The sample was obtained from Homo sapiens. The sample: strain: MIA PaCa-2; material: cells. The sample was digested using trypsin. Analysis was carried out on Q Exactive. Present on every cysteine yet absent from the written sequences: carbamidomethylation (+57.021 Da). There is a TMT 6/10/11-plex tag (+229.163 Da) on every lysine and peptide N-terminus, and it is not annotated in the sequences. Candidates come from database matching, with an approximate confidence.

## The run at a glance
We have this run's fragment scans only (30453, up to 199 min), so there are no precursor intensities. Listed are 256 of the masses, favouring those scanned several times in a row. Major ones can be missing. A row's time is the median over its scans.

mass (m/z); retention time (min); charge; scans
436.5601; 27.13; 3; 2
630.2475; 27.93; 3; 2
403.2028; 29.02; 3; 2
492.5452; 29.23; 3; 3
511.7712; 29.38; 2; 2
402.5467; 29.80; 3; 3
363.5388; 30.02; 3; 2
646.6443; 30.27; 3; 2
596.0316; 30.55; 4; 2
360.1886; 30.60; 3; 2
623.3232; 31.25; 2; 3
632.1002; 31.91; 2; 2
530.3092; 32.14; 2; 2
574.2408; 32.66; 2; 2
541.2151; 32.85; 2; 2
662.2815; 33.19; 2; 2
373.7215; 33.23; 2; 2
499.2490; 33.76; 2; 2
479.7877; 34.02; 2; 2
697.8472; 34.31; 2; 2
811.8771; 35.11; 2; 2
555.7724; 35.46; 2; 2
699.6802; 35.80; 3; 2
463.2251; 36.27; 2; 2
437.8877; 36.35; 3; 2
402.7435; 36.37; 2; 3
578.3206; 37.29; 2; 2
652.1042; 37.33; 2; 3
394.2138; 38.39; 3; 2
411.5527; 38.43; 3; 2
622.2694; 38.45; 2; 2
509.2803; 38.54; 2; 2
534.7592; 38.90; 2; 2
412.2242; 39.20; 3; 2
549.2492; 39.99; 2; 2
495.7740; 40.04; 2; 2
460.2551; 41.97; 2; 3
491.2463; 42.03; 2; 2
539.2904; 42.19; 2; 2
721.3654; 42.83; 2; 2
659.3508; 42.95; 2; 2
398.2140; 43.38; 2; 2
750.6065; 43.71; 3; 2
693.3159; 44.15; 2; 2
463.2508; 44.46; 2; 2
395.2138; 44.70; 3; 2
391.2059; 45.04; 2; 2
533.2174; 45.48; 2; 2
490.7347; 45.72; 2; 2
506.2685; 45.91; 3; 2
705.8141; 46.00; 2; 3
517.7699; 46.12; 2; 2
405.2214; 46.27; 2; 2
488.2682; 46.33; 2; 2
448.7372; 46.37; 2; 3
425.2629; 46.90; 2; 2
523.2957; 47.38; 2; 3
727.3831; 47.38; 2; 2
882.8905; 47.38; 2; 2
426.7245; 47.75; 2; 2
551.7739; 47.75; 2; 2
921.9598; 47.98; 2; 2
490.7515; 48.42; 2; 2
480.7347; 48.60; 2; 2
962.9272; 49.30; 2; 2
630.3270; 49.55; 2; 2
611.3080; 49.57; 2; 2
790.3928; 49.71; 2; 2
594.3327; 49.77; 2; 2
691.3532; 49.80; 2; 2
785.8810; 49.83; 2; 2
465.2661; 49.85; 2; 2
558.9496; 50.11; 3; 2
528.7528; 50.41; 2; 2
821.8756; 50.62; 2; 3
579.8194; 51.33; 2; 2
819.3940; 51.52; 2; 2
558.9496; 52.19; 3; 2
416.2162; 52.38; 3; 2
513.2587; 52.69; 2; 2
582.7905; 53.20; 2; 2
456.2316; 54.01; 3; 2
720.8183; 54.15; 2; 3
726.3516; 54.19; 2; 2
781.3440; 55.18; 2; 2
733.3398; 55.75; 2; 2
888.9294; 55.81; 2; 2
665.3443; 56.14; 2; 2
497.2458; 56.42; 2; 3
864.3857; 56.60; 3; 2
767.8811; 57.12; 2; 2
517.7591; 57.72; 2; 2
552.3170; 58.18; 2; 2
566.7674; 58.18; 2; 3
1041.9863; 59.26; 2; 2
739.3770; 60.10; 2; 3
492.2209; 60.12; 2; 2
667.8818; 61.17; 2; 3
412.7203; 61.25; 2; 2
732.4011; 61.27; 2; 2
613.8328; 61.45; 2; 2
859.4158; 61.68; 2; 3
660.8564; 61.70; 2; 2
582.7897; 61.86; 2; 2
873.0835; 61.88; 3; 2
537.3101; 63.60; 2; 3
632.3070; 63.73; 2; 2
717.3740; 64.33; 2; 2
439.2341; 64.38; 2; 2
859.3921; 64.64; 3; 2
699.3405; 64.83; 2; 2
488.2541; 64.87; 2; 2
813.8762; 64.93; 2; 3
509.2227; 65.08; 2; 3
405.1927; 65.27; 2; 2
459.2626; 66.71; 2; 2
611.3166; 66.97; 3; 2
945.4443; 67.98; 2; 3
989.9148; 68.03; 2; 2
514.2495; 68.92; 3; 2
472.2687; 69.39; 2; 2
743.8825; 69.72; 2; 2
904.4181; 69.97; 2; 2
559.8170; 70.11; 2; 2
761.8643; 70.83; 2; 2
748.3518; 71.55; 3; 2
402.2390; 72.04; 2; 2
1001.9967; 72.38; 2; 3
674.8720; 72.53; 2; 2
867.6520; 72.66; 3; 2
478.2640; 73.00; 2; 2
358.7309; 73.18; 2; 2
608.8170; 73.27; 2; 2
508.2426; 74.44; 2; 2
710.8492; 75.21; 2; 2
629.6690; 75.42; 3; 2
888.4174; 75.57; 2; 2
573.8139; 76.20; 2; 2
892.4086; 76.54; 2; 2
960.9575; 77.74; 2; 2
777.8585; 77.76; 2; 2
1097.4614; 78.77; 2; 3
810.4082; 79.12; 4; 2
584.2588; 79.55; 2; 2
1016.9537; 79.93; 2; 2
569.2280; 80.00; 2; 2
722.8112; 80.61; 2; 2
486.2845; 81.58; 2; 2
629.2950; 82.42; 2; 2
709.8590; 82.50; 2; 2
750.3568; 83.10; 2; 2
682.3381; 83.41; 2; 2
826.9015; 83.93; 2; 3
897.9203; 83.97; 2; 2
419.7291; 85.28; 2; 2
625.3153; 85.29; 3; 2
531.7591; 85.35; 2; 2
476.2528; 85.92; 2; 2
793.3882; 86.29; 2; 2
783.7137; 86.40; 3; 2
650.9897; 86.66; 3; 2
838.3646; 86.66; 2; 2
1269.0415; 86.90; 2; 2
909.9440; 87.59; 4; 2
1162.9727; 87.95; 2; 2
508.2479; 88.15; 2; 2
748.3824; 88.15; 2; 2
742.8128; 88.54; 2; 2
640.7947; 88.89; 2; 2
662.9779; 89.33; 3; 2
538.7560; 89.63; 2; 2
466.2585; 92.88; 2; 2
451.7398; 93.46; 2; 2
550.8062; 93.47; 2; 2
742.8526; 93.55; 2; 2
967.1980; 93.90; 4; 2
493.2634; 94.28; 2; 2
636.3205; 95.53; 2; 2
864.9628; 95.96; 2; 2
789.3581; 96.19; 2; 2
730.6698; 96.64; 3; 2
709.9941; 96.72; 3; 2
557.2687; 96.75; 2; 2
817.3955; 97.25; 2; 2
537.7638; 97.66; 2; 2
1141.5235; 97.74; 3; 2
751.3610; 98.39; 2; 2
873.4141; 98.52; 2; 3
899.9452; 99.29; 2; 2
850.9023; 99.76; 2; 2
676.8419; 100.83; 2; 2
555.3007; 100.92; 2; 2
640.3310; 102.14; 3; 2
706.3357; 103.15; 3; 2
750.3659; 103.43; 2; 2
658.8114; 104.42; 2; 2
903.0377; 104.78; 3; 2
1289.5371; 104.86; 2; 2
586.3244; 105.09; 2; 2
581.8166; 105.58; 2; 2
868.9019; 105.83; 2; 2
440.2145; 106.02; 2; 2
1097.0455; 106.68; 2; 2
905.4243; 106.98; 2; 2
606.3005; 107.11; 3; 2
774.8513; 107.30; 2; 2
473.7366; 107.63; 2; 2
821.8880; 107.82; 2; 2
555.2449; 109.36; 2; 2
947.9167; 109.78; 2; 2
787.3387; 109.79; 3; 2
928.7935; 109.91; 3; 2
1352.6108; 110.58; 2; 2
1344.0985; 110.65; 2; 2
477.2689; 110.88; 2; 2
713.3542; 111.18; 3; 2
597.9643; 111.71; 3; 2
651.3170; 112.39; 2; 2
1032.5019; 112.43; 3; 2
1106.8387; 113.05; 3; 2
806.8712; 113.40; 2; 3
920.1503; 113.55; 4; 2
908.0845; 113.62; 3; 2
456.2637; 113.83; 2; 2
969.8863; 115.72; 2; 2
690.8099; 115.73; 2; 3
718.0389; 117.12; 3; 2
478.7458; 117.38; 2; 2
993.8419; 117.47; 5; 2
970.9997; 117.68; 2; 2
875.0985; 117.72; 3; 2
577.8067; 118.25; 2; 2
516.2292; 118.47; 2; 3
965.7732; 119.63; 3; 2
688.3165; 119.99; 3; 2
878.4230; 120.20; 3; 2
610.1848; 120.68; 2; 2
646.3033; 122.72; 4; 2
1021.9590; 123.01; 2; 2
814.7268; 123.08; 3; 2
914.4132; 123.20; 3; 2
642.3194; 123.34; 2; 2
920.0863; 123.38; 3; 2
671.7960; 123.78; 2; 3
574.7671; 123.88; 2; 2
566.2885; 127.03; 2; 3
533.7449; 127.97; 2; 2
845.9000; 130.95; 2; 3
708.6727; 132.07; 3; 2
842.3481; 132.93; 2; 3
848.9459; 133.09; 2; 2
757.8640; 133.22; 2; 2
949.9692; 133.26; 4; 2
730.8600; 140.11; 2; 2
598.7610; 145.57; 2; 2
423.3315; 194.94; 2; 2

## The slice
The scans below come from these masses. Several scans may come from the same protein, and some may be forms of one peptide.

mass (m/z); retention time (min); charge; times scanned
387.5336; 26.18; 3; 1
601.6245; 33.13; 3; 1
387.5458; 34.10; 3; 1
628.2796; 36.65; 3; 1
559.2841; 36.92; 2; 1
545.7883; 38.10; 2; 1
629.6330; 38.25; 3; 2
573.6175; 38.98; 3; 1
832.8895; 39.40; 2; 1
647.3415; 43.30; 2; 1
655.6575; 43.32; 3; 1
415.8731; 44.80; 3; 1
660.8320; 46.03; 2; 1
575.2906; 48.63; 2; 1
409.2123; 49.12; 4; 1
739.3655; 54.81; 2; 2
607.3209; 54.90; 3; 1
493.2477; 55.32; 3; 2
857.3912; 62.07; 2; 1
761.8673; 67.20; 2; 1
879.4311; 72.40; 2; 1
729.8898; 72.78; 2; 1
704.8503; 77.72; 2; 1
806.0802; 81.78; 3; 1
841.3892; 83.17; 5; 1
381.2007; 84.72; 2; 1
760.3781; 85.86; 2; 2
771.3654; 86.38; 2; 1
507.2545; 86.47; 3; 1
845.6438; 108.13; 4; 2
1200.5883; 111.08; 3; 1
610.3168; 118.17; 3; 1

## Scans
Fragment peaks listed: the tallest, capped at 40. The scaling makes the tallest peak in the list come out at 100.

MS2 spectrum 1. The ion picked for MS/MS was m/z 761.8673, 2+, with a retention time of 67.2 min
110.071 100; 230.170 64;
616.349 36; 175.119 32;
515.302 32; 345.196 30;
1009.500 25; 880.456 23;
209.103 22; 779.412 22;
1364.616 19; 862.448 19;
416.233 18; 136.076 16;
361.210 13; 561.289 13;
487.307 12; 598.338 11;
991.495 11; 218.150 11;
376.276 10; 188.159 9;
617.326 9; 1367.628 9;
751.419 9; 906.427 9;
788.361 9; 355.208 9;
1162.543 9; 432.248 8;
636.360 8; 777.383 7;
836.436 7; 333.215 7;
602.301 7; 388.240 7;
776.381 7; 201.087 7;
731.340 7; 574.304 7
Candidate: MAESQ(deam)EAELER
Probability: 0.30
Could also be: MAESQEAELER at M+1 (confidence 0.30)
The extra dalton could be deamidation or an isotope peak.
Source protein: A-kinase anchor protein 9 (AKAP9, Q99996), if the peptide is right
Annotated peaks, assuming the first: 175.119: y1, 230.170: tag ion, 333.215: a1, 361.210: b1, 432.248: b2, 561.289: b3, 617.326: y5

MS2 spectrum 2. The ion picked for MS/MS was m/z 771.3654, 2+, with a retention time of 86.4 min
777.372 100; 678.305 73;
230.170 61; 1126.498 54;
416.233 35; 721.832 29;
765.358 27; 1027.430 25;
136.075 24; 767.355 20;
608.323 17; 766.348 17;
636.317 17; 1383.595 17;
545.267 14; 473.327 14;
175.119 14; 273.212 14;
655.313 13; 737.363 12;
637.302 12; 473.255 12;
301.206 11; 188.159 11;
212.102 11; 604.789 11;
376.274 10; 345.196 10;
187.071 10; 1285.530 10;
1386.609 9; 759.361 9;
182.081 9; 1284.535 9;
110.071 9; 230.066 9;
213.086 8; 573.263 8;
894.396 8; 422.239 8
Candidate: ADGYEPPVQESV with a sodium ion in place of a proton (+21.982 Da) (unlocalised)
Probability: 0.35
Could also be: none
Source protein: Small ribosomal subunit protein eS1 (RPS3A, P61247), if the peptide is right
Annotated peaks: 136.075: Y immonium, 230.170: tag ion, 273.212: a1, 301.206: b1, 416.233: b2, 422.239: PPVQ internal, 473.255: b3, 573.263: PPVQE(na) internal, 608.323: a4, 636.317: b4, 737.363: a5, 759.361: y7-H2O, 765.358: b5, 777.372: y7, 1126.498: y10

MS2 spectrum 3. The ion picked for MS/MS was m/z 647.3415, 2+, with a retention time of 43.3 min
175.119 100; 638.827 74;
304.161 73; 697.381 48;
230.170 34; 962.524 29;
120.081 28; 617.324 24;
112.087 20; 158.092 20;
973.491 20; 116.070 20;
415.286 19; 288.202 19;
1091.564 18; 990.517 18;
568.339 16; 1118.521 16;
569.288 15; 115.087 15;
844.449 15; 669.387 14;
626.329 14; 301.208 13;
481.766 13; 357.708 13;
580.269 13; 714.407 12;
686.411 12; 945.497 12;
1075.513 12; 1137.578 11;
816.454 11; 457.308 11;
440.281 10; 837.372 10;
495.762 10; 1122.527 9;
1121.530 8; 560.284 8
Candidate: ARQEFEER
Probability: 0.99
Could also be: none
Source protein: Structural maintenance of chromosomes protein 1A (SMC1A, Q14683)
Annotated peaks: 112.087: R-NH3 immonium, 120.081: F immonium, 158.092: y1-NH3, 175.119: y1, 230.170: tag ion, 301.208: b1, 304.161: y2, 357.708: b4^2+, 440.281: b2-NH3, 457.308: b2, 495.762: b6^2+, 560.284: b7^2+, 568.339: b3-NH3, 580.269: y4, 638.827: parent-NH3^2+, 686.411: a4, 697.381: b4-NH3, 714.407: b4, 837.372: y6, 844.449: b5-NH3, 962.524: a6, 973.491: b6-NH3, 990.517: b6

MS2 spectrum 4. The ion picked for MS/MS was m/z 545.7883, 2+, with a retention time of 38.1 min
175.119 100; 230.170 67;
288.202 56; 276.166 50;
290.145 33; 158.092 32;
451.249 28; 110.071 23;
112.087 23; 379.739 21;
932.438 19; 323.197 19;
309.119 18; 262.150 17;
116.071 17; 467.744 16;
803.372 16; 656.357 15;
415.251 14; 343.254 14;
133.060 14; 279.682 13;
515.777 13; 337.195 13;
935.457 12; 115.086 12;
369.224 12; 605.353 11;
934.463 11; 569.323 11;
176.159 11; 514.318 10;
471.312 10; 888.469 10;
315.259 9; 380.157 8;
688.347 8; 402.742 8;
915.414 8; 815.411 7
Candidate: SEQNDLR
Probability: 0.30
Could also be: none
Source protein: A-kinase anchor protein 9 (AKAP9, Q99996), if the peptide is right
Annotated peaks: 112.087: R-NH3 immonium, 158.092: y1-NH3, 175.119: y1, 230.170: tag ion, 288.202: y2, 688.347: b4, 803.372: b5

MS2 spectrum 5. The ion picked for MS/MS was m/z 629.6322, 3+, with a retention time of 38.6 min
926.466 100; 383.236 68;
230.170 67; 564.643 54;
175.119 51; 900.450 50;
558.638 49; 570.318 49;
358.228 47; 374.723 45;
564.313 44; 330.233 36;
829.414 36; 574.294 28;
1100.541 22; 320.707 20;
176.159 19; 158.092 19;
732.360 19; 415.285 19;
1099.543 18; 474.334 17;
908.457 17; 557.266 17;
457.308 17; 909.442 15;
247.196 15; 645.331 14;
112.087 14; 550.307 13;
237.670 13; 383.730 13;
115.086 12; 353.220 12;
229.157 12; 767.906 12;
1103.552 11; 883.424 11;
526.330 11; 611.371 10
Candidate: ARS(ph)RT(ph)PPSAPSQSR
Probability: 0.99
Could also be: none
Source protein: Serine/arginine repetitive matrix protein 2 (SRRM2, Q9UQ35)
Annotated peaks: 112.087: R-NH3 immonium, 158.092: y1-NH3, 175.119: y1, 229.157: b2^2+, 230.170: tag ion, 457.308: b2, 526.330: b3-H3PO4, 557.266: y5-NH3, 574.294: y5, 645.331: y6, 732.360: y7, 829.414: y8, 908.457: y9-H2O, 909.442: y9-NH3, 926.466: y9

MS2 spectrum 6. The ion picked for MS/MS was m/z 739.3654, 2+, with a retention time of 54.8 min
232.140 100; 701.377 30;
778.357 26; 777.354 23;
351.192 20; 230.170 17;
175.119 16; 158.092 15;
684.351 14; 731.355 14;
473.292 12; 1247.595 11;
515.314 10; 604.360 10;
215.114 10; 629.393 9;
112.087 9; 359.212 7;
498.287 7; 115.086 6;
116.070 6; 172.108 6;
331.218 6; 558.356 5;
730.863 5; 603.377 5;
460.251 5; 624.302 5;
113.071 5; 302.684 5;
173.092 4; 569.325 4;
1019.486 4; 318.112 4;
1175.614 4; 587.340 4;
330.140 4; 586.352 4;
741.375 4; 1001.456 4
Candidate: ERAN(deam)GMELDGR
Probability: 0.98
Could also be: none
Source protein: Transformer-2 protein homolog alpha (TRA2A, Q13595) (or a close relative)
Annotated peaks: 112.087: R-NH3 immonium, 158.092: y1-NH3, 175.119: y1, 215.114: y2-NH3, 230.170: tag ion, 232.140: y2, 318.112: GME internal, 330.140: y3-NH3, 331.218: a1, 359.212: b1, 460.251: y4, 498.287: b2-NH3, 515.314: b2, 558.356: a3, 569.325: b3-NH3, 586.352: b3, 684.351: b4-NH3, 701.377: b4, 741.375: b5-NH3, 777.354: y7, 1001.456: b7-NH3

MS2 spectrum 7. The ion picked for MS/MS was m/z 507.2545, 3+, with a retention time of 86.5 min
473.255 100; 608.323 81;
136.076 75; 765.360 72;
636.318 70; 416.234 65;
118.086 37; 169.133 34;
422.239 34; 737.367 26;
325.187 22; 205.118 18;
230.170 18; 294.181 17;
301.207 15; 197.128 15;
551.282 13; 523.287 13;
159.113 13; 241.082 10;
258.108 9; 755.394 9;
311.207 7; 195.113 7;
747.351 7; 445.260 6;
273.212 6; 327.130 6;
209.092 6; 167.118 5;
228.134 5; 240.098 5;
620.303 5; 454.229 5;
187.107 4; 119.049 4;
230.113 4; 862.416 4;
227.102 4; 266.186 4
Candidate: ADGYEPPVQESV
Probability: 0.99
Could also be: none
Source protein: Small ribosomal subunit protein eS1 (RPS3A, P61247)
Annotated peaks: 118.086: y1, 136.076: Y immonium, 167.118: PP-CO internal, 169.133: PV-CO internal, 187.107: y2-H2O, 195.113: PP internal, 197.128: PV internal, 205.118: y2, 209.092: EP-H2O internal, 227.102: EP internal, 228.134: VQ internal, 230.113: QE-CO internal, 230.170: tag ion, 240.098: QE-H2O internal, 258.108: QE internal, 273.212: a1, 294.181: PPV internal, 301.207: b1, 325.187: PVQ internal, 416.234: b2, 422.239: PPVQ internal, 445.260: a3, 454.229: PVQE internal, 473.255: b3, 551.282: PPVQE internal, 608.323: a4, 636.318: b4, 737.367: a5, 747.351: b5-H2O, 755.394: y7, 765.360: b5, 862.416: b6

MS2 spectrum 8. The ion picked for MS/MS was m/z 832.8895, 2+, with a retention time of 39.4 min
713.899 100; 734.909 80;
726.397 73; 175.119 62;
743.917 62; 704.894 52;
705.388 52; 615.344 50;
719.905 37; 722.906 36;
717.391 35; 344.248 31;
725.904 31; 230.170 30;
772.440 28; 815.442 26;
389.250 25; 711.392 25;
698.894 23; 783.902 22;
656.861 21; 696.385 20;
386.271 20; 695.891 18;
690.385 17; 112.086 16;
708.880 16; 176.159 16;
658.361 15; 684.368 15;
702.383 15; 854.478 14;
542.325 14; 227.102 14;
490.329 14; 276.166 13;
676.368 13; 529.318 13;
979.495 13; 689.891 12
Candidate: RSSRS(ph)S(ph)PELTR
Probability: 0.40
Could also be: RSS(ph)RSS(ph)PELTR (confidence 0.25); RS(ph)SRSS(ph)PELTR (confidence 0.15); RSS(ph)RS(ph)SPELTR (confidence 0.10)
The site of the modification is ambiguous.
Source protein: Serine/arginine repetitive matrix protein 2 (SRRM2, Q9UQ35)
Annotated peaks, assuming the first: 112.086: R-NH3 immonium, 175.119: y1, 230.170: tag ion, 276.166: y2, 386.271: b1, 389.250: y3, 542.325: b3-H2O, 615.344: y5, 684.368: y6-H3PO4, 783.902: parent-H3PO4^2+

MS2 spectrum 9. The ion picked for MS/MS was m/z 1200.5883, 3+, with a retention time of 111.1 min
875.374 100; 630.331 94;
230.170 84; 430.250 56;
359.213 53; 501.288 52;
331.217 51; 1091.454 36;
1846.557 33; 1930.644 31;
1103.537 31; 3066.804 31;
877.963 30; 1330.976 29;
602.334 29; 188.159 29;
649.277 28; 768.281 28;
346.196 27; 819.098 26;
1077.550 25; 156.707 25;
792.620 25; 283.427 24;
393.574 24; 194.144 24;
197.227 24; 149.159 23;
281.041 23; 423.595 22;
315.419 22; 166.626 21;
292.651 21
Candidate: EAAEPLSEPKEDQEAAELLSEPEEESER
Probability: 0.90
Could also be: none
Source protein: E3 ubiquitin-protein ligase RNF213 (RNF213, Q63HN8)
Annotated peaks: 230.170: tag ion, 331.217: a1, 359.213: b1, 430.250: b2, 501.288: b3, 602.334: a4, 630.331: b4, 649.277: y5, 875.374: y7, 877.963: b12^2+, 1077.550: b16^2+, 1091.454: y9

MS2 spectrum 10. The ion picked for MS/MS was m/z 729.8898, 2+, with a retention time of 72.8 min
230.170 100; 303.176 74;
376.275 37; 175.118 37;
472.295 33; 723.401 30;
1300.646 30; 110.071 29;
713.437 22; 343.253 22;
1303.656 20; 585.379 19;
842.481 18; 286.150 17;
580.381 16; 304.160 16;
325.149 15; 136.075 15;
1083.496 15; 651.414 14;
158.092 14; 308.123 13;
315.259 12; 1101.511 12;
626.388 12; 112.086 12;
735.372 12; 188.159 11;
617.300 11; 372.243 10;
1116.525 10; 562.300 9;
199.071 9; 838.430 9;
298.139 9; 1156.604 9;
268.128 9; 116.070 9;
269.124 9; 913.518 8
Candidate: LELQEAQDQR
Probability: 0.99
Could also be: none
Source protein: CAP-Gly domain-containing linker protein 2 (CLIP2, Q9UDT6)
Annotated peaks: 112.086: R-NH3 immonium, 158.092: y1-NH3, 175.118: y1, 230.170: tag ion, 286.150: y2-NH3, 303.176: y2, 315.259: a1, 343.253: b1, 472.295: b2, 585.379: b3, 617.300: y5, 713.437: b4, 842.481: b5, 913.518: b6, 1116.525: y9, 1156.604: b8

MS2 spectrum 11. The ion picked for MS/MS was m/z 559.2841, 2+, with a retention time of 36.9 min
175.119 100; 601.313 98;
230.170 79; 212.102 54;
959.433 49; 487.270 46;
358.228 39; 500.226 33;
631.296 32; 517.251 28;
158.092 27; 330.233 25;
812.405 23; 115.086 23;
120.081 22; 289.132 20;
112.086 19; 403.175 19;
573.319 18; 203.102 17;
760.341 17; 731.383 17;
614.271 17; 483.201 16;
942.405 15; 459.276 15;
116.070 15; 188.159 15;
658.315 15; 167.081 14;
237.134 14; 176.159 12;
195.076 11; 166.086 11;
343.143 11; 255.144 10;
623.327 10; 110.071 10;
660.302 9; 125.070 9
Candidate: QENPNMR
Probability: 0.99
Could also be: none
Source protein: Coiled-coil domain-containing protein 124 (CCDC124, Q96CT7)
Annotated peaks: 112.086: R-NH3 immonium, 158.092: y1-NH3, 175.119: y1, 212.102: NP internal, 230.170: tag ion, 289.132: y2-NH3, 330.233: a1, 343.143: PNM internal, 358.228: b1, 403.175: y3-NH3, 459.276: a2, 487.270: b2, 500.226: y4-NH3, 517.251: y4, 573.319: a3, 601.313: b3, 614.271: y5-NH3, 631.296: y5, 760.341: y6, 812.405: b5

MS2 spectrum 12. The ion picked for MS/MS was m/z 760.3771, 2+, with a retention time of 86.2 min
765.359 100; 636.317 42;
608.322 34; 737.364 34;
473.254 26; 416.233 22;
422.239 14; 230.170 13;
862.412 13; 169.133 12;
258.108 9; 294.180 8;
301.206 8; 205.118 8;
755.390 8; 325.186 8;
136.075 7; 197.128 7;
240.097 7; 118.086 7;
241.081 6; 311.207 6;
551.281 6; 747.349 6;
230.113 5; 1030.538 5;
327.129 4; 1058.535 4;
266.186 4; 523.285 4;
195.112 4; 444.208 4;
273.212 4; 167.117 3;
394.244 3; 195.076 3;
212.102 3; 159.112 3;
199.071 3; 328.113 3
The same neutral mass as scan 7, at another charge and at about the same time. Recurring here: scan 7's b2, b3, b4, b5, b6, y1, y2 and y7.
Candidate: ADGYEPPVQESV
Probability: 0.99
Could also be: none
Source protein: Small ribosomal subunit protein eS1 (RPS3A, P61247)
Annotated peaks: 118.086: y1, 136.075: Y immonium, 167.117: PP-CO internal, 169.133: PV-CO internal, 195.112: PP internal, 197.128: PV internal, 205.118: y2, 230.113: QE-CO internal, 230.170: tag ion, 240.097: QE-H2O internal, 258.108: QE internal, 273.212: a1, 294.180: PPV internal, 301.206: b1, 325.186: PVQ internal, 416.233: b2, 422.239: PPVQ internal, 444.208: y4-H2O, 473.254: b3, 551.281: PPVQE internal, 608.322: a4, 636.317: b4, 737.364: a5, 747.349: b5-H2O, 755.390: y7, 765.359: b5, 862.412: b6, 1030.538: a8, 1058.535: b8

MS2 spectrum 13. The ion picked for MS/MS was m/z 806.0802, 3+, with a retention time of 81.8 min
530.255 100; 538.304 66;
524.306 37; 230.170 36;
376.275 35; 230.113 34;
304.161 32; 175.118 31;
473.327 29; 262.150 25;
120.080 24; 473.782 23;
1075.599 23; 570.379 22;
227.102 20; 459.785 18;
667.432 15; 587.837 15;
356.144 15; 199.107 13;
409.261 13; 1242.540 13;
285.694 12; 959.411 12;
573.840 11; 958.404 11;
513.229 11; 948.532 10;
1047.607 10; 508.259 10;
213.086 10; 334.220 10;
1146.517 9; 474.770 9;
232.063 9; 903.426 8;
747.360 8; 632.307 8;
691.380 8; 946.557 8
Candidate: KTEEEVPEEELDPEER
Probability: 0.90
Could also be: none
Source protein: AT-rich interactive domain-containing protein 4A (ARID4A, P29374)
Annotated peaks: 175.118: y1, 199.107: PE-CO internal, 213.086: DP internal, 227.102: PE internal, 230.170: tag ion, 304.161: y2, 356.144: PEE internal, 409.261: b3^2+, 473.782: b4^2+, 513.229: y4-NH3, 530.255: y4, 538.304: b5^2+, 587.837: b6^2+, 946.557: b4, 1047.607: a5, 1075.599: b5, 1242.540: y10

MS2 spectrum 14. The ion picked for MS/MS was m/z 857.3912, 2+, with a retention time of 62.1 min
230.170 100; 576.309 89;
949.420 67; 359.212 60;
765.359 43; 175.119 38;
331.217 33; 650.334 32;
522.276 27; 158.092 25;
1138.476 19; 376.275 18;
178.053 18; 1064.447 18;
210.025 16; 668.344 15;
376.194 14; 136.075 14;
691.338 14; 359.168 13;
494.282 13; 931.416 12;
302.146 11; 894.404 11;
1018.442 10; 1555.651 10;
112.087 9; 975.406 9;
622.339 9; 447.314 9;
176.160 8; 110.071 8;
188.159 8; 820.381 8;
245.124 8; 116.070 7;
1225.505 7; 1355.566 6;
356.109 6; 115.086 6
Candidate: EYQN(deam)EEDSLGGSR
Probability: 0.99
Could also be: none
Source protein: 2-methoxy-6-polyprenyl-1,4-benzoquinol methylase, mitochondrial (COQ5, Q5HYK3)
Annotated peaks: 112.087: R-NH3 immonium, 136.075: Y immonium, 158.092: y1-NH3, 175.119: y1, 230.170: tag ion, 245.124: y2-NH3, 302.146: y3-NH3, 331.217: a1, 359.168: y4-NH3, 359.212: b1, 376.194: y4, 494.282: a2, 522.276: b2, 576.309: y6, 622.339: a3, 650.334: b3, 691.338: y7, 765.359: b4, 820.381: y8, 894.404: b5, 931.416: y9-H2O, 949.420: y9, 1064.447: y10, 1138.476: b7, 1225.505: b8, 1355.566: y12

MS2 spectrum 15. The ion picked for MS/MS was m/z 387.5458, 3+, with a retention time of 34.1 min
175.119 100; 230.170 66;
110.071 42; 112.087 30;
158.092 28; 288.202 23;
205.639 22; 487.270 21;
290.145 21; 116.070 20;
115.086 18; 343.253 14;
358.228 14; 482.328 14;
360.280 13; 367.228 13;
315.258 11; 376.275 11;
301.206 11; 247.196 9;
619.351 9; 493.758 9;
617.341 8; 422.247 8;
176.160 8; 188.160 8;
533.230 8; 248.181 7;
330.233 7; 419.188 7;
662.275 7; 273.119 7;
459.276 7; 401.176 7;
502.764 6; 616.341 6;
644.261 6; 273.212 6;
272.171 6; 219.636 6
Candidate: IRENEDR
Probability: 0.99
Could also be: none
Source protein: E3 ubiquitin-protein ligase RNF213 (RNF213, Q63HN8)
Annotated peaks: 112.087: R-NH3 immonium, 158.092: y1-NH3, 175.119: y1, 230.170: tag ion, 273.119: y2-NH3, 290.145: y2, 315.258: a1, 343.253: b1, 401.176: y3-H2O, 419.188: y3, 482.328: b2-NH3, 493.758: b6^2+, 533.230: y4, 644.261: y5-H2O, 662.275: y5

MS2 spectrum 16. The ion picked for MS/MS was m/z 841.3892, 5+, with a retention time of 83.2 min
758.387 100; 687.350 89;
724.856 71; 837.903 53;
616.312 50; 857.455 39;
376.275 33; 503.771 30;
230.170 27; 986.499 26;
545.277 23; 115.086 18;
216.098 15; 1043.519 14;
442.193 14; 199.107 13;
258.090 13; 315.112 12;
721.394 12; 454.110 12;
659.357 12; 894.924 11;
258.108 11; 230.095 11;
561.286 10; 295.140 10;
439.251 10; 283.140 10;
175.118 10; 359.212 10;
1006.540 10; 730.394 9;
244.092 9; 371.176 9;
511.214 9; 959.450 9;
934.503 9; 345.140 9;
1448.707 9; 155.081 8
Candidate: EGEAAAVEGPCPSQESLSQEENPEPTEDERSEEK
Probability: 0.99
Could also be: none
Source protein: RNA N(6)-adenosine-methyltransferase METTL16 (METTL16, Q86W50)
Annotated peaks: 155.081: GP internal, 199.107: PT internal, 216.098: SQ internal, 230.095: PC-CO internal, 230.170: tag ion, 244.092: EN internal, 258.090: PC internal, 258.108: QE internal, 315.112: GPC internal, 345.140: SQE internal, 359.212: b1, 376.275: y1, 439.251: y5^2+, 442.193: PSQE internal, 503.771: y6^2+, 545.277: b3, 561.286: y7^2+, 616.312: b4, 659.357: a5, 687.350: b5, 721.394: y4, 724.856: y10^2+, 730.394: a6, 758.387: b6, 837.903: y12^2+, 857.455: b7, 894.924: y13^2+, 959.450: y14^2+, 986.499: b8, 1006.540: y6, 1043.519: b9, 1448.707: y10

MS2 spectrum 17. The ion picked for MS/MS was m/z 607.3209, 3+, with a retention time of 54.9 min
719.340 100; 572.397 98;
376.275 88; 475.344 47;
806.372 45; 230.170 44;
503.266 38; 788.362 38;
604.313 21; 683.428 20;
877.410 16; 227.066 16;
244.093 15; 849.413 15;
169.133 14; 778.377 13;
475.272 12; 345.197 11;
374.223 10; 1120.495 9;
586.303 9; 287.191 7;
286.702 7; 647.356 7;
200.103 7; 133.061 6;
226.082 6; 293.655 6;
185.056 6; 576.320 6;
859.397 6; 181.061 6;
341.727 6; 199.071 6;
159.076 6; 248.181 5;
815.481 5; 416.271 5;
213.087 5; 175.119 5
Candidate: GSETDSAQDQPVK
Probability: 0.99
Could also be: none
Source protein: Glycylpeptide N-tetradecanoyltransferase 1 (NMT1, P30419)
Annotated peaks: 159.076: SA internal, 200.103: AQ internal, 230.170: tag ion, 244.093: QD internal, 286.702: y3^2+, 287.191: b1, 374.223: b2, 376.275: y1, 475.272: a3, 475.344: y2, 503.266: b3, 572.397: y3, 576.320: a4, 586.303: b4-H2O, 604.313: b4, 683.428: y4-NH3, 719.340: b5, 778.377: a6, 788.362: b6-H2O, 806.372: b6, 815.481: y5, 849.413: a7, 859.397: b7-H2O, 877.410: b7, 1120.495: b9

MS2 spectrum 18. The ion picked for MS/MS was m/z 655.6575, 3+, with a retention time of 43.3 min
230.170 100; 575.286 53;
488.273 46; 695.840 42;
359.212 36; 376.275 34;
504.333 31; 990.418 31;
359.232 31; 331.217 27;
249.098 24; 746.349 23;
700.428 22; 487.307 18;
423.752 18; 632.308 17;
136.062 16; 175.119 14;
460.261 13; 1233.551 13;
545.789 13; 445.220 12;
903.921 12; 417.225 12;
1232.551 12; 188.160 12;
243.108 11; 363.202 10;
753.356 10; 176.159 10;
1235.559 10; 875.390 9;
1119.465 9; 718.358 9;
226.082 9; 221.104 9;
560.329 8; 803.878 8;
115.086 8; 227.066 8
Candidate: ETN(deam)GNEDEEGRQK
Probability: 0.99
Could also be: none
Source protein: Probable ATP-dependent RNA helicase DDX23 (DDX23, Q9BUQ8)
Annotated peaks: 230.170: tag ion, 331.217: a1, 359.212: b1, 359.232: y4^2+, 376.275: y1, 423.752: y5^2+, 460.261: b2, 487.307: y2-NH3, 488.273: y6^2+, 504.333: y2, 545.789: y7^2+, 575.286: b3, 632.308: b4, 695.840: y10^2+, 700.428: y4-NH3, 718.358: a5, 746.349: b5, 753.356: y11^2+, 803.878: y12^2+, 875.390: b6, 990.418: b7, 1119.465: b8

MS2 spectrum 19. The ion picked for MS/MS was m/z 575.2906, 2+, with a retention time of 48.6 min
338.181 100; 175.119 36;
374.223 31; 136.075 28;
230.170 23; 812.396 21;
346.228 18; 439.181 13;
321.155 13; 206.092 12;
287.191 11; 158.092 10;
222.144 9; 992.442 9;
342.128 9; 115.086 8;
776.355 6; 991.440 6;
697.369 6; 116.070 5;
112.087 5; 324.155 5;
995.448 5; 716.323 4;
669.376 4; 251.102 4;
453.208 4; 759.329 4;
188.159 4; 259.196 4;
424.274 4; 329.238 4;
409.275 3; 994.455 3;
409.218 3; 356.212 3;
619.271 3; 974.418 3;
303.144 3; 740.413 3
Candidate: GSPPEDYR
Probability: 0.99
Could also be: none
Source protein: RNA-binding protein 34 (RBM34, P42696)
Annotated peaks: 112.087: R-NH3 immonium, 136.075: Y immonium, 158.092: y1-NH3, 175.119: y1, 230.170: tag ion, 259.196: a1, 287.191: b1, 321.155: y2-NH3, 324.155: PPE internal, 338.181: y2, 342.128: PED internal, 346.228: a2, 356.212: b2-H2O, 374.223: b2, 439.181: PPED internal, 453.208: y3, 669.376: a5, 697.369: b5, 759.329: y6-NH3, 776.355: y6, 812.396: b6

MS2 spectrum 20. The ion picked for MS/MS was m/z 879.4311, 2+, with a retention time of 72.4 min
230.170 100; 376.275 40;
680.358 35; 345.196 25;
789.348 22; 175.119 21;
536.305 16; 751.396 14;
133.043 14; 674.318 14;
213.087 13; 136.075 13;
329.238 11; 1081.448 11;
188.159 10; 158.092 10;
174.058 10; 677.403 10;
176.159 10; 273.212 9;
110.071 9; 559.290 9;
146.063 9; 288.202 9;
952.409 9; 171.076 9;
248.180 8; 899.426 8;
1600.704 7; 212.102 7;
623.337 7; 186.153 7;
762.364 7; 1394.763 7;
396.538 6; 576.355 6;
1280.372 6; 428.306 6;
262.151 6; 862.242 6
Candidate: DVDDDYETAEK
Probability: 0.99
Could also be: none
Source protein: AT-rich interactive domain-containing protein 4A (ARID4A, P29374)
Annotated peaks: 136.075: Y immonium, 230.170: tag ion, 345.196: b1, 376.275: y1, 559.290: b3, 576.355: y3, 674.318: b4, 677.403: y4, 789.348: b5, 952.409: b6, 1081.448: b7

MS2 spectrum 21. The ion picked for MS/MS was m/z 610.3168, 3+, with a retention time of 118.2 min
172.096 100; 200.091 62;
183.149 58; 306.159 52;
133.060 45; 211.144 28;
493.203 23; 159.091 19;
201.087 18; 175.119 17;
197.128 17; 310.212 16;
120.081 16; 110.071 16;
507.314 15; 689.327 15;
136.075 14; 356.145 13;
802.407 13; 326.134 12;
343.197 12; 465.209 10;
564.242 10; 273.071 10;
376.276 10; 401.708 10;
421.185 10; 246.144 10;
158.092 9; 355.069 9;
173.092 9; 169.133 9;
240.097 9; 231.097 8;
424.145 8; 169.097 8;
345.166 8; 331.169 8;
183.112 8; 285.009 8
Candidate: unidentified

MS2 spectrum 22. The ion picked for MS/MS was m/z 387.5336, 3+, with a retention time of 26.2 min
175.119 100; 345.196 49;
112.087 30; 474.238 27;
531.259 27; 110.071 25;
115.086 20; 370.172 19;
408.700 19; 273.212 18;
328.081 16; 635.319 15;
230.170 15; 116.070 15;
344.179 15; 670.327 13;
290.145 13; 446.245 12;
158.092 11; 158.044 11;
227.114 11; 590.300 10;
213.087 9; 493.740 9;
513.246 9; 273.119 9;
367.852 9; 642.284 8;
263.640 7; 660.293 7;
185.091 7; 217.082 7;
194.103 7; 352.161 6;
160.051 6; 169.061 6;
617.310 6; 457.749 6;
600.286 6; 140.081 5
Candidate: DEGSRPDR
Probability: 0.99
Could also be: none
Source protein: Aspartate--tRNA ligase, mitochondrial (DARS2, Q6PI48)
Annotated peaks: 112.087: R-NH3 immonium, 158.092: y1-NH3, 175.119: y1, 185.091: PD-CO internal, 194.103: y3^2+, 213.087: PD internal, 230.170: tag ion, 263.640: y4-NH3^2+, 273.119: y2-NH3, 290.145: y2, 344.179: y6^2+, 345.196: b1, 370.172: y3-NH3, 408.700: y7^2+, 446.245: a2, 474.238: b2, 493.740: b7^2+, 513.246: b3-H2O, 531.259: b3, 600.286: b4-H2O, 670.327: y6-NH3

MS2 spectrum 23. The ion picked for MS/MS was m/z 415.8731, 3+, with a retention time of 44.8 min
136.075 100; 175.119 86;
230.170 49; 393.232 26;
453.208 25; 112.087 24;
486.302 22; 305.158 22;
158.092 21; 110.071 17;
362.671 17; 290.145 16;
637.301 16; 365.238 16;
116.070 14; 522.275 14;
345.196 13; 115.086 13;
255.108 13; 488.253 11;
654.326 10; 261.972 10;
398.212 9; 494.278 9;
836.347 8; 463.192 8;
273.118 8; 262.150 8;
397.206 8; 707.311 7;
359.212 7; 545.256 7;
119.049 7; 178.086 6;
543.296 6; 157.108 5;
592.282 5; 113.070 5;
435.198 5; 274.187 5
Candidate: YEDRYDR
Probability: 0.99
Could also be: none
Source protein: Eukaryotic translation initiation factor 4B (EIF4B, P23588)
Annotated peaks: 112.087: R-NH3 immonium, 136.075: Y immonium, 157.108: y1-H2O, 158.092: y1-NH3, 175.119: y1, 230.170: tag ion, 273.118: y2-NH3, 290.145: y2, 305.158: y4^2+, 362.671: y5^2+, 365.238: a1, 393.232: b1, 397.206: b4^2+, 435.198: y3-H2O, 453.208: y3, 494.278: a2, 522.275: b2, 592.282: y4-NH3, 637.301: b3, 707.311: y5-NH3, 836.347: y6-NH3

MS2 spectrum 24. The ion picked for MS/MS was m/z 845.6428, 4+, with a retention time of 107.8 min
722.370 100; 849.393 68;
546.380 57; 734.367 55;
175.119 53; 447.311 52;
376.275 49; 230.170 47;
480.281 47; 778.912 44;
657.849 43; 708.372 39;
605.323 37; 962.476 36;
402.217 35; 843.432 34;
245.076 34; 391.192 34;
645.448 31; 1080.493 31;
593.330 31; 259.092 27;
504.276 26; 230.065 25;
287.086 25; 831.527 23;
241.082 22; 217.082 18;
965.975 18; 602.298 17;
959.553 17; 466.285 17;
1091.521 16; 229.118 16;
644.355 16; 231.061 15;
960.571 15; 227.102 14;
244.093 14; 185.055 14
Candidate: GDAEKPEEELEEDDDEELDETLSER
Probability: 0.99
Could also be: none
Source protein: Mitochondrial import receptor subunit TOM22 homolog (TOMM22, Q9NS69)
Annotated peaks: 175.119: y1, 217.082: SE internal, 227.102: PE internal, 229.118: LD internal, 230.170: tag ion, 231.061: DD internal, 241.082: EE-H2O internal, 245.076: ED internal, 259.092: EE internal, 391.192: y3, 402.217: b2, 480.281: b5^2+, 504.276: y4, 593.330: b7^2+, 602.298: b4, 605.323: y5, 657.849: b8^2+, 722.370: b9^2+, 734.367: y6, 778.912: b10^2+, 843.432: b11^2+, 849.393: y7, 959.553: b5, 962.476: y8, 1080.493: b15^2+, 1091.521: y9

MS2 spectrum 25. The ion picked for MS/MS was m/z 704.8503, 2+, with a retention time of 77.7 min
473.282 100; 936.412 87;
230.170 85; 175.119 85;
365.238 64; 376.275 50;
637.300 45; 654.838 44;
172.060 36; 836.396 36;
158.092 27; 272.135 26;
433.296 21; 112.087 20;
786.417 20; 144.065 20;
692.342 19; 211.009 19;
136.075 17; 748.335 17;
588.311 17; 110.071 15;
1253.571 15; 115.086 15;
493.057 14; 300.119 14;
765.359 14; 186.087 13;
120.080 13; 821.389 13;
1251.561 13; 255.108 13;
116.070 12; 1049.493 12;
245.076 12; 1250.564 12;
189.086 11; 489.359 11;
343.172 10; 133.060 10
Candidate: unassigned

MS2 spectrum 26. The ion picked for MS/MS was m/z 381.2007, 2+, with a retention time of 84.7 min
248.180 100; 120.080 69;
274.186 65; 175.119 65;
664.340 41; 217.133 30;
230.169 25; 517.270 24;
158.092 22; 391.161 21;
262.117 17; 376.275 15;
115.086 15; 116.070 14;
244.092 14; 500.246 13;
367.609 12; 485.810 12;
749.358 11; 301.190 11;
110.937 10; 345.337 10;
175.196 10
Candidate: unknown

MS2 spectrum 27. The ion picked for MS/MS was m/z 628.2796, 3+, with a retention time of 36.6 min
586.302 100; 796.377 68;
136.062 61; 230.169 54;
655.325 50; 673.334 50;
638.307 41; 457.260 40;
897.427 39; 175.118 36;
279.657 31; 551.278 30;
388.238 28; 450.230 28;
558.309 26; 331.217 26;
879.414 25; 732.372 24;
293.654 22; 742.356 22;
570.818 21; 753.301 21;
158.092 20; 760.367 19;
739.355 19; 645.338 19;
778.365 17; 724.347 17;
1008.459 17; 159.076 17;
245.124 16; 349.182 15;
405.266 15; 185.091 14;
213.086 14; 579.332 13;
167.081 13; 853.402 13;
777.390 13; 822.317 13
Candidate: TGS(ph)ESSQTGTSTTSSR
Probability: 0.98
Could also be: none
Source protein: Eukaryotic translation initiation factor 4B (EIF4B, P23588)
Annotated peaks: 158.092: y1-NH3, 159.076: TG internal, 175.118: y1, 230.169: tag ion, 245.124: y2-NH3, 331.217: b1, 349.182: y3, 388.238: b2, 450.230: y4, 457.260: b3-H3PO4, 551.278: y5, 586.302: b4-H3PO4, 638.307: y6, 673.334: b5-H3PO4, 739.355: y7, 753.301: b5-H2O, 760.367: b6-H3PO4, 778.365: y8-H2O, 796.377: y8, 879.414: y9-H2O, 897.427: y9, 1008.459: y10-NH3

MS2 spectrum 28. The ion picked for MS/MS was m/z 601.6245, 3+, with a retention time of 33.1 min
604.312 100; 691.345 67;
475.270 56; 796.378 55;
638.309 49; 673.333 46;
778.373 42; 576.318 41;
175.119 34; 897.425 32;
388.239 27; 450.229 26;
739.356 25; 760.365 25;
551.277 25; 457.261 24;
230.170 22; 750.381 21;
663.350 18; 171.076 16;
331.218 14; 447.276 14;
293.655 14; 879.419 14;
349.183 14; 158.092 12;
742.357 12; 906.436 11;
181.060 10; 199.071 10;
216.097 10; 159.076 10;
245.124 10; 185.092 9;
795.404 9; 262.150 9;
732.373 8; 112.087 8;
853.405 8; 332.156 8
Compared with scan 27, the neutral mass is about 79.97 Da lighter. Recurring here: that scan's y1, y3, y4, y5, y6, y7, y8 and y9.
Candidate: TGSESSQTGTSTTSSR
Probability: 0.99
Could also be: none
Source protein: Eukaryotic translation initiation factor 4B (EIF4B, P23588)
Annotated peaks: 112.087: R-NH3 immonium, 158.092: y1-NH3, 159.076: TG internal, 175.119: y1, 216.097: SQ internal, 230.170: tag ion, 245.124: y2-NH3, 262.150: y2, 331.218: b1, 332.156: y3-NH3, 349.183: y3, 388.239: b2, 447.276: a3, 450.229: y4, 457.261: b3-H2O, 475.270: b3, 551.277: y5, 576.318: a4, 604.312: b4, 638.309: y6, 663.350: a5, 673.333: b5-H2O, 691.345: b5, 739.356: y7, 750.381: a6, 760.365: b6-H2O, 778.373: b6, 796.378: y8, 879.419: y9-H2O, 897.425: y9, 906.436: b7

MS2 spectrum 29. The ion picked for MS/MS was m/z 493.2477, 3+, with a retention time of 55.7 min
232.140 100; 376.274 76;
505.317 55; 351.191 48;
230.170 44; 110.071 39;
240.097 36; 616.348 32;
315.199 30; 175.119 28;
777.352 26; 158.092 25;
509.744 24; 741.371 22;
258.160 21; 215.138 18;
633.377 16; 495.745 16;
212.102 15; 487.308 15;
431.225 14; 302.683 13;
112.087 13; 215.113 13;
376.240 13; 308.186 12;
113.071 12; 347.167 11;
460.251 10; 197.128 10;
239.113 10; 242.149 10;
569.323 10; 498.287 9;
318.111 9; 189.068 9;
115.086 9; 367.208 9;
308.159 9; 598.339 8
The same neutral mass as scan 6, in a different charge state. The peaks in common include that scan's y1, y2, y4 and y7.
Candidate: ERAN(deam)GMELDGR
Probability: 0.90
Could also be: none
Source protein: Transformer-2 protein homolog alpha (TRA2A, Q13595) (or a close relative)
Annotated peaks: 112.087: R-NH3 immonium, 158.092: y1-NH3, 175.119: y1, 215.113: y2-NH3, 230.170: tag ion, 232.140: y2, 258.160: b2^2+, 318.111: GME internal, 347.167: y3, 351.191: b4^2+, 460.251: y4, 498.287: b2-NH3, 509.744: b7^2+, 569.323: b3-NH3, 741.371: b5-NH3, 777.352: y7

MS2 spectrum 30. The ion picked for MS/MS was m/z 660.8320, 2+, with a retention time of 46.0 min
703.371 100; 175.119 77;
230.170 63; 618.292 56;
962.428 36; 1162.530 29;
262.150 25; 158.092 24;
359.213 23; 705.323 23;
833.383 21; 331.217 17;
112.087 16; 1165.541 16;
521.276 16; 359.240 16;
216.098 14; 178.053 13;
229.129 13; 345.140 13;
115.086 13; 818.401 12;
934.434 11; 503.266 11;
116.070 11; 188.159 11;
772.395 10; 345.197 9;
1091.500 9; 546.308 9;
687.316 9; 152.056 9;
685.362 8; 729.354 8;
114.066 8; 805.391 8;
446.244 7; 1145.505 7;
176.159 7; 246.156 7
Candidate: ESGN(deam)SQELAR
Probability: 0.99
Could also be: none
Source protein: RNA N(6)-adenosine-methyltransferase METTL16 (METTL16, Q86W50)
Annotated peaks: 112.087: R-NH3 immonium, 158.092: y1-NH3, 175.119: y1, 216.098: SQ internal, 229.129: y2-NH3, 230.170: tag ion, 246.156: y2, 331.217: a1, 345.140: SQE internal, 359.213: b1, 359.240: y3, 446.244: b2, 503.266: b3, 618.292: b4, 685.362: y6-H2O, 687.316: b5-H2O, 703.371: y6, 705.323: b5, 805.391: a6, 818.401: y7, 833.383: b6, 934.434: a7, 962.428: b7

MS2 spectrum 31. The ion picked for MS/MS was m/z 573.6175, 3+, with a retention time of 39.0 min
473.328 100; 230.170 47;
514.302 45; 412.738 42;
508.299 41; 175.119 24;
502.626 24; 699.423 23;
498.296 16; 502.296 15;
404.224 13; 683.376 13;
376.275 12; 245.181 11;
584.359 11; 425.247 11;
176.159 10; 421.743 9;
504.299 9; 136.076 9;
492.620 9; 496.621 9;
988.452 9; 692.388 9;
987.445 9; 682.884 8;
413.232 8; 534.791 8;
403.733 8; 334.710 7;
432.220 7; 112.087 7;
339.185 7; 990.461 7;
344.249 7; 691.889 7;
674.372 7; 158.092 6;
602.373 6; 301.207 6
Candidate: RGS(ph)RSS(ph)PEPK
Probability: 0.40
Could also be: RGS(ph)RS(ph)SPEPK (confidence 0.10); RGSRS(ph)S(ph)PEPK (confidence 0.05)
The site of the modification is ambiguous.
Source protein: Serine/arginine repetitive matrix protein 2 (SRRM2, Q9UQ35), if the peptide is right
Annotated peaks, assuming the first: 112.087: R-NH3 immonium, 230.170: tag ion, 334.710: b4-H3PO4^2+, 376.275: y1, 473.328: y2, 584.359: y3-H2O, 602.373: y3, 699.423: y4

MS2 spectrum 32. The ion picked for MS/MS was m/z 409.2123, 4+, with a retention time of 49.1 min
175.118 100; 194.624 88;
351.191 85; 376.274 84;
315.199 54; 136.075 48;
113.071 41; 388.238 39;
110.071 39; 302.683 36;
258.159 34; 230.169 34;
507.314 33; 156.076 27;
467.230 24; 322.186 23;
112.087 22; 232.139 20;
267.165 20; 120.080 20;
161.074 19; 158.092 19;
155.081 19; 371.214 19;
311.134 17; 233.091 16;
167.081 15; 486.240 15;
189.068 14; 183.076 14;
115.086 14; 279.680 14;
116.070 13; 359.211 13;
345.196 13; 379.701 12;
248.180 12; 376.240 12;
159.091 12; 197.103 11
Relative to scan 29, the neutral mass is about 156.10 Da heavier. Shared peaks include that scan's b2^2+, b4^2+ and y1. Moved by the same mass: that scan's y2 to 388.238 (y3 here).
Candidate: ERAN(deam)GMELDGRR
Probability: 0.98
Could also be: none
Source protein: Transformer-2 protein homolog alpha (TRA2A, Q13595) (or a close relative)
Annotated peaks: 112.087: R-NH3 immonium, 158.092: y1-NH3, 175.118: y1, 194.624: y3^2+, 230.169: tag ion, 258.159: b2^2+, 351.191: b4^2+, 359.211: b1, 371.214: y3-NH3, 379.701: b5^2+, 388.238: y3, 467.230: y8^2+, 486.240: y4-NH3

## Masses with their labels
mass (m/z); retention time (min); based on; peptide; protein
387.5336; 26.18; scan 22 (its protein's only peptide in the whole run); DEGSRPDR; DARS2 (rests on one peptide)
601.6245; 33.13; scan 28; TGSESSQTGTSTTSSR; EIF4B
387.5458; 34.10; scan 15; IRENEDR; RNF213
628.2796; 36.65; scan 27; TGS(ph)ESSQTGTSTTSSR; EIF4B
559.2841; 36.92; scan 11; QENPNMR; CCDC124
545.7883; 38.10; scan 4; SEQNDLR (only a guess); AKAP9, if the peptide is right
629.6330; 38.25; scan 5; ARS(ph)RT(ph)PPSAPSQSR; SRRM2
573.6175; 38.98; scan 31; RGS(ph)RSS(ph)PEPK (only a guess); SRRM2, if the peptide is right
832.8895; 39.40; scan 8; RSSRS(ph)S(ph)PELTR (site uncertain); SRRM2
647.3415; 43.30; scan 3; ARQEFEER; SMC1A
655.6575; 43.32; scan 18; ETN(deam)GNEDEEGRQK; DDX23
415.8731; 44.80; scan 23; YEDRYDR; EIF4B
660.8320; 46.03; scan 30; ESGN(deam)SQELAR; METTL16
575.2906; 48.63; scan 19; GSPPEDYR; RBM34
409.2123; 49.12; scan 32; ERAN(deam)GMELDGRR; TRA2A (or a close relative)
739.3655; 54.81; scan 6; ERAN(deam)GMELDGR; TRA2A (or a close relative)
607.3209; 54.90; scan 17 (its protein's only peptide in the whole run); GSETDSAQDQPVK; NMT1 (rests on one peptide)
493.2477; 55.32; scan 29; ERAN(deam)GMELDGR; TRA2A (or a close relative)
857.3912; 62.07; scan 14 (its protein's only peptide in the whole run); EYQN(deam)EEDSLGGSR; COQ5 (rests on one peptide)
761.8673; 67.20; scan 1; MAESQ(deam)EAELER (only a guess); AKAP9, if the peptide is right
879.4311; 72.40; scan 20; DVDDDYETAEK; ARID4A
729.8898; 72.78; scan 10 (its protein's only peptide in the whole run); LELQEAQDQR; CLIP2 (rests on one peptide)
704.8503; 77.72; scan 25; unknown; -
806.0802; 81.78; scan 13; KTEEEVPEEELDPEER; ARID4A
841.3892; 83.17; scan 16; EGEAAAVEGPCPSQESLSQEENPEPTEDERSEEK; METTL16
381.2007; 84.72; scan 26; unknown; -
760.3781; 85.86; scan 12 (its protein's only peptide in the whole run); ADGYEPPVQESV; RPS3A (rests on one peptide)
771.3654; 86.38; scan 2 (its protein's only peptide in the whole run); ADGYEPPVQESV with a sodium ion in place of a proton (+21.982 Da); the site is not settled (only a guess); RPS3A, if the peptide is right (rests on one peptide)
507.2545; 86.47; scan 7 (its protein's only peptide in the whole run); ADGYEPPVQESV; RPS3A (rests on one peptide)
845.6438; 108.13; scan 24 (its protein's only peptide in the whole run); GDAEKPEEELEEDDDEELDETLSER; TOMM22 (rests on one peptide)
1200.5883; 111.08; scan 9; EAAEPLSEPKEDQEAAELLSEPEEESER; RNF213
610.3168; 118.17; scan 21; unknown; -

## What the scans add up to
- Scans 5 and 8: 2 peptides of Serine/arginine repetitive matrix protein 2 (SRRM2, Q9UQ35). These scans cover residues 1689-1699 and 2405-2418 of its 2752 residues. Scan 31 may belong here too.
- Scans 6, 29 and 32: 2 peptides of Transformer-2 protein homolog alpha (TRA2A, Q13595). These scans cover residues 178-189 of its 282 residues. Each could also come from a close relative.
- Scans 9 and 15: 2 peptides of E3 ubiquitin-protein ligase RNF213 (RNF213, Q63HN8). These scans cover residues 1239-1266 and 3405-3411 of its 5207 residues.
- Scans 13 and 20: 2 peptides of AT-rich interactive domain-containing protein 4A (ARID4A, P29374). These scans cover residues 297-312 and 502-512 of its 1257 residues.
- Scans 16 and 30: 2 peptides of RNA N(6)-adenosine-methyltransferase METTL16 (METTL16, Q86W50). These scans cover residues 415-424 and 438-471 of its 562 residues.
- Scans 23, 27 and 28: 2 peptides of Eukaryotic translation initiation factor 4B (EIF4B, P23588). These scans cover residues 298-304 and 420-435 of its 611 residues.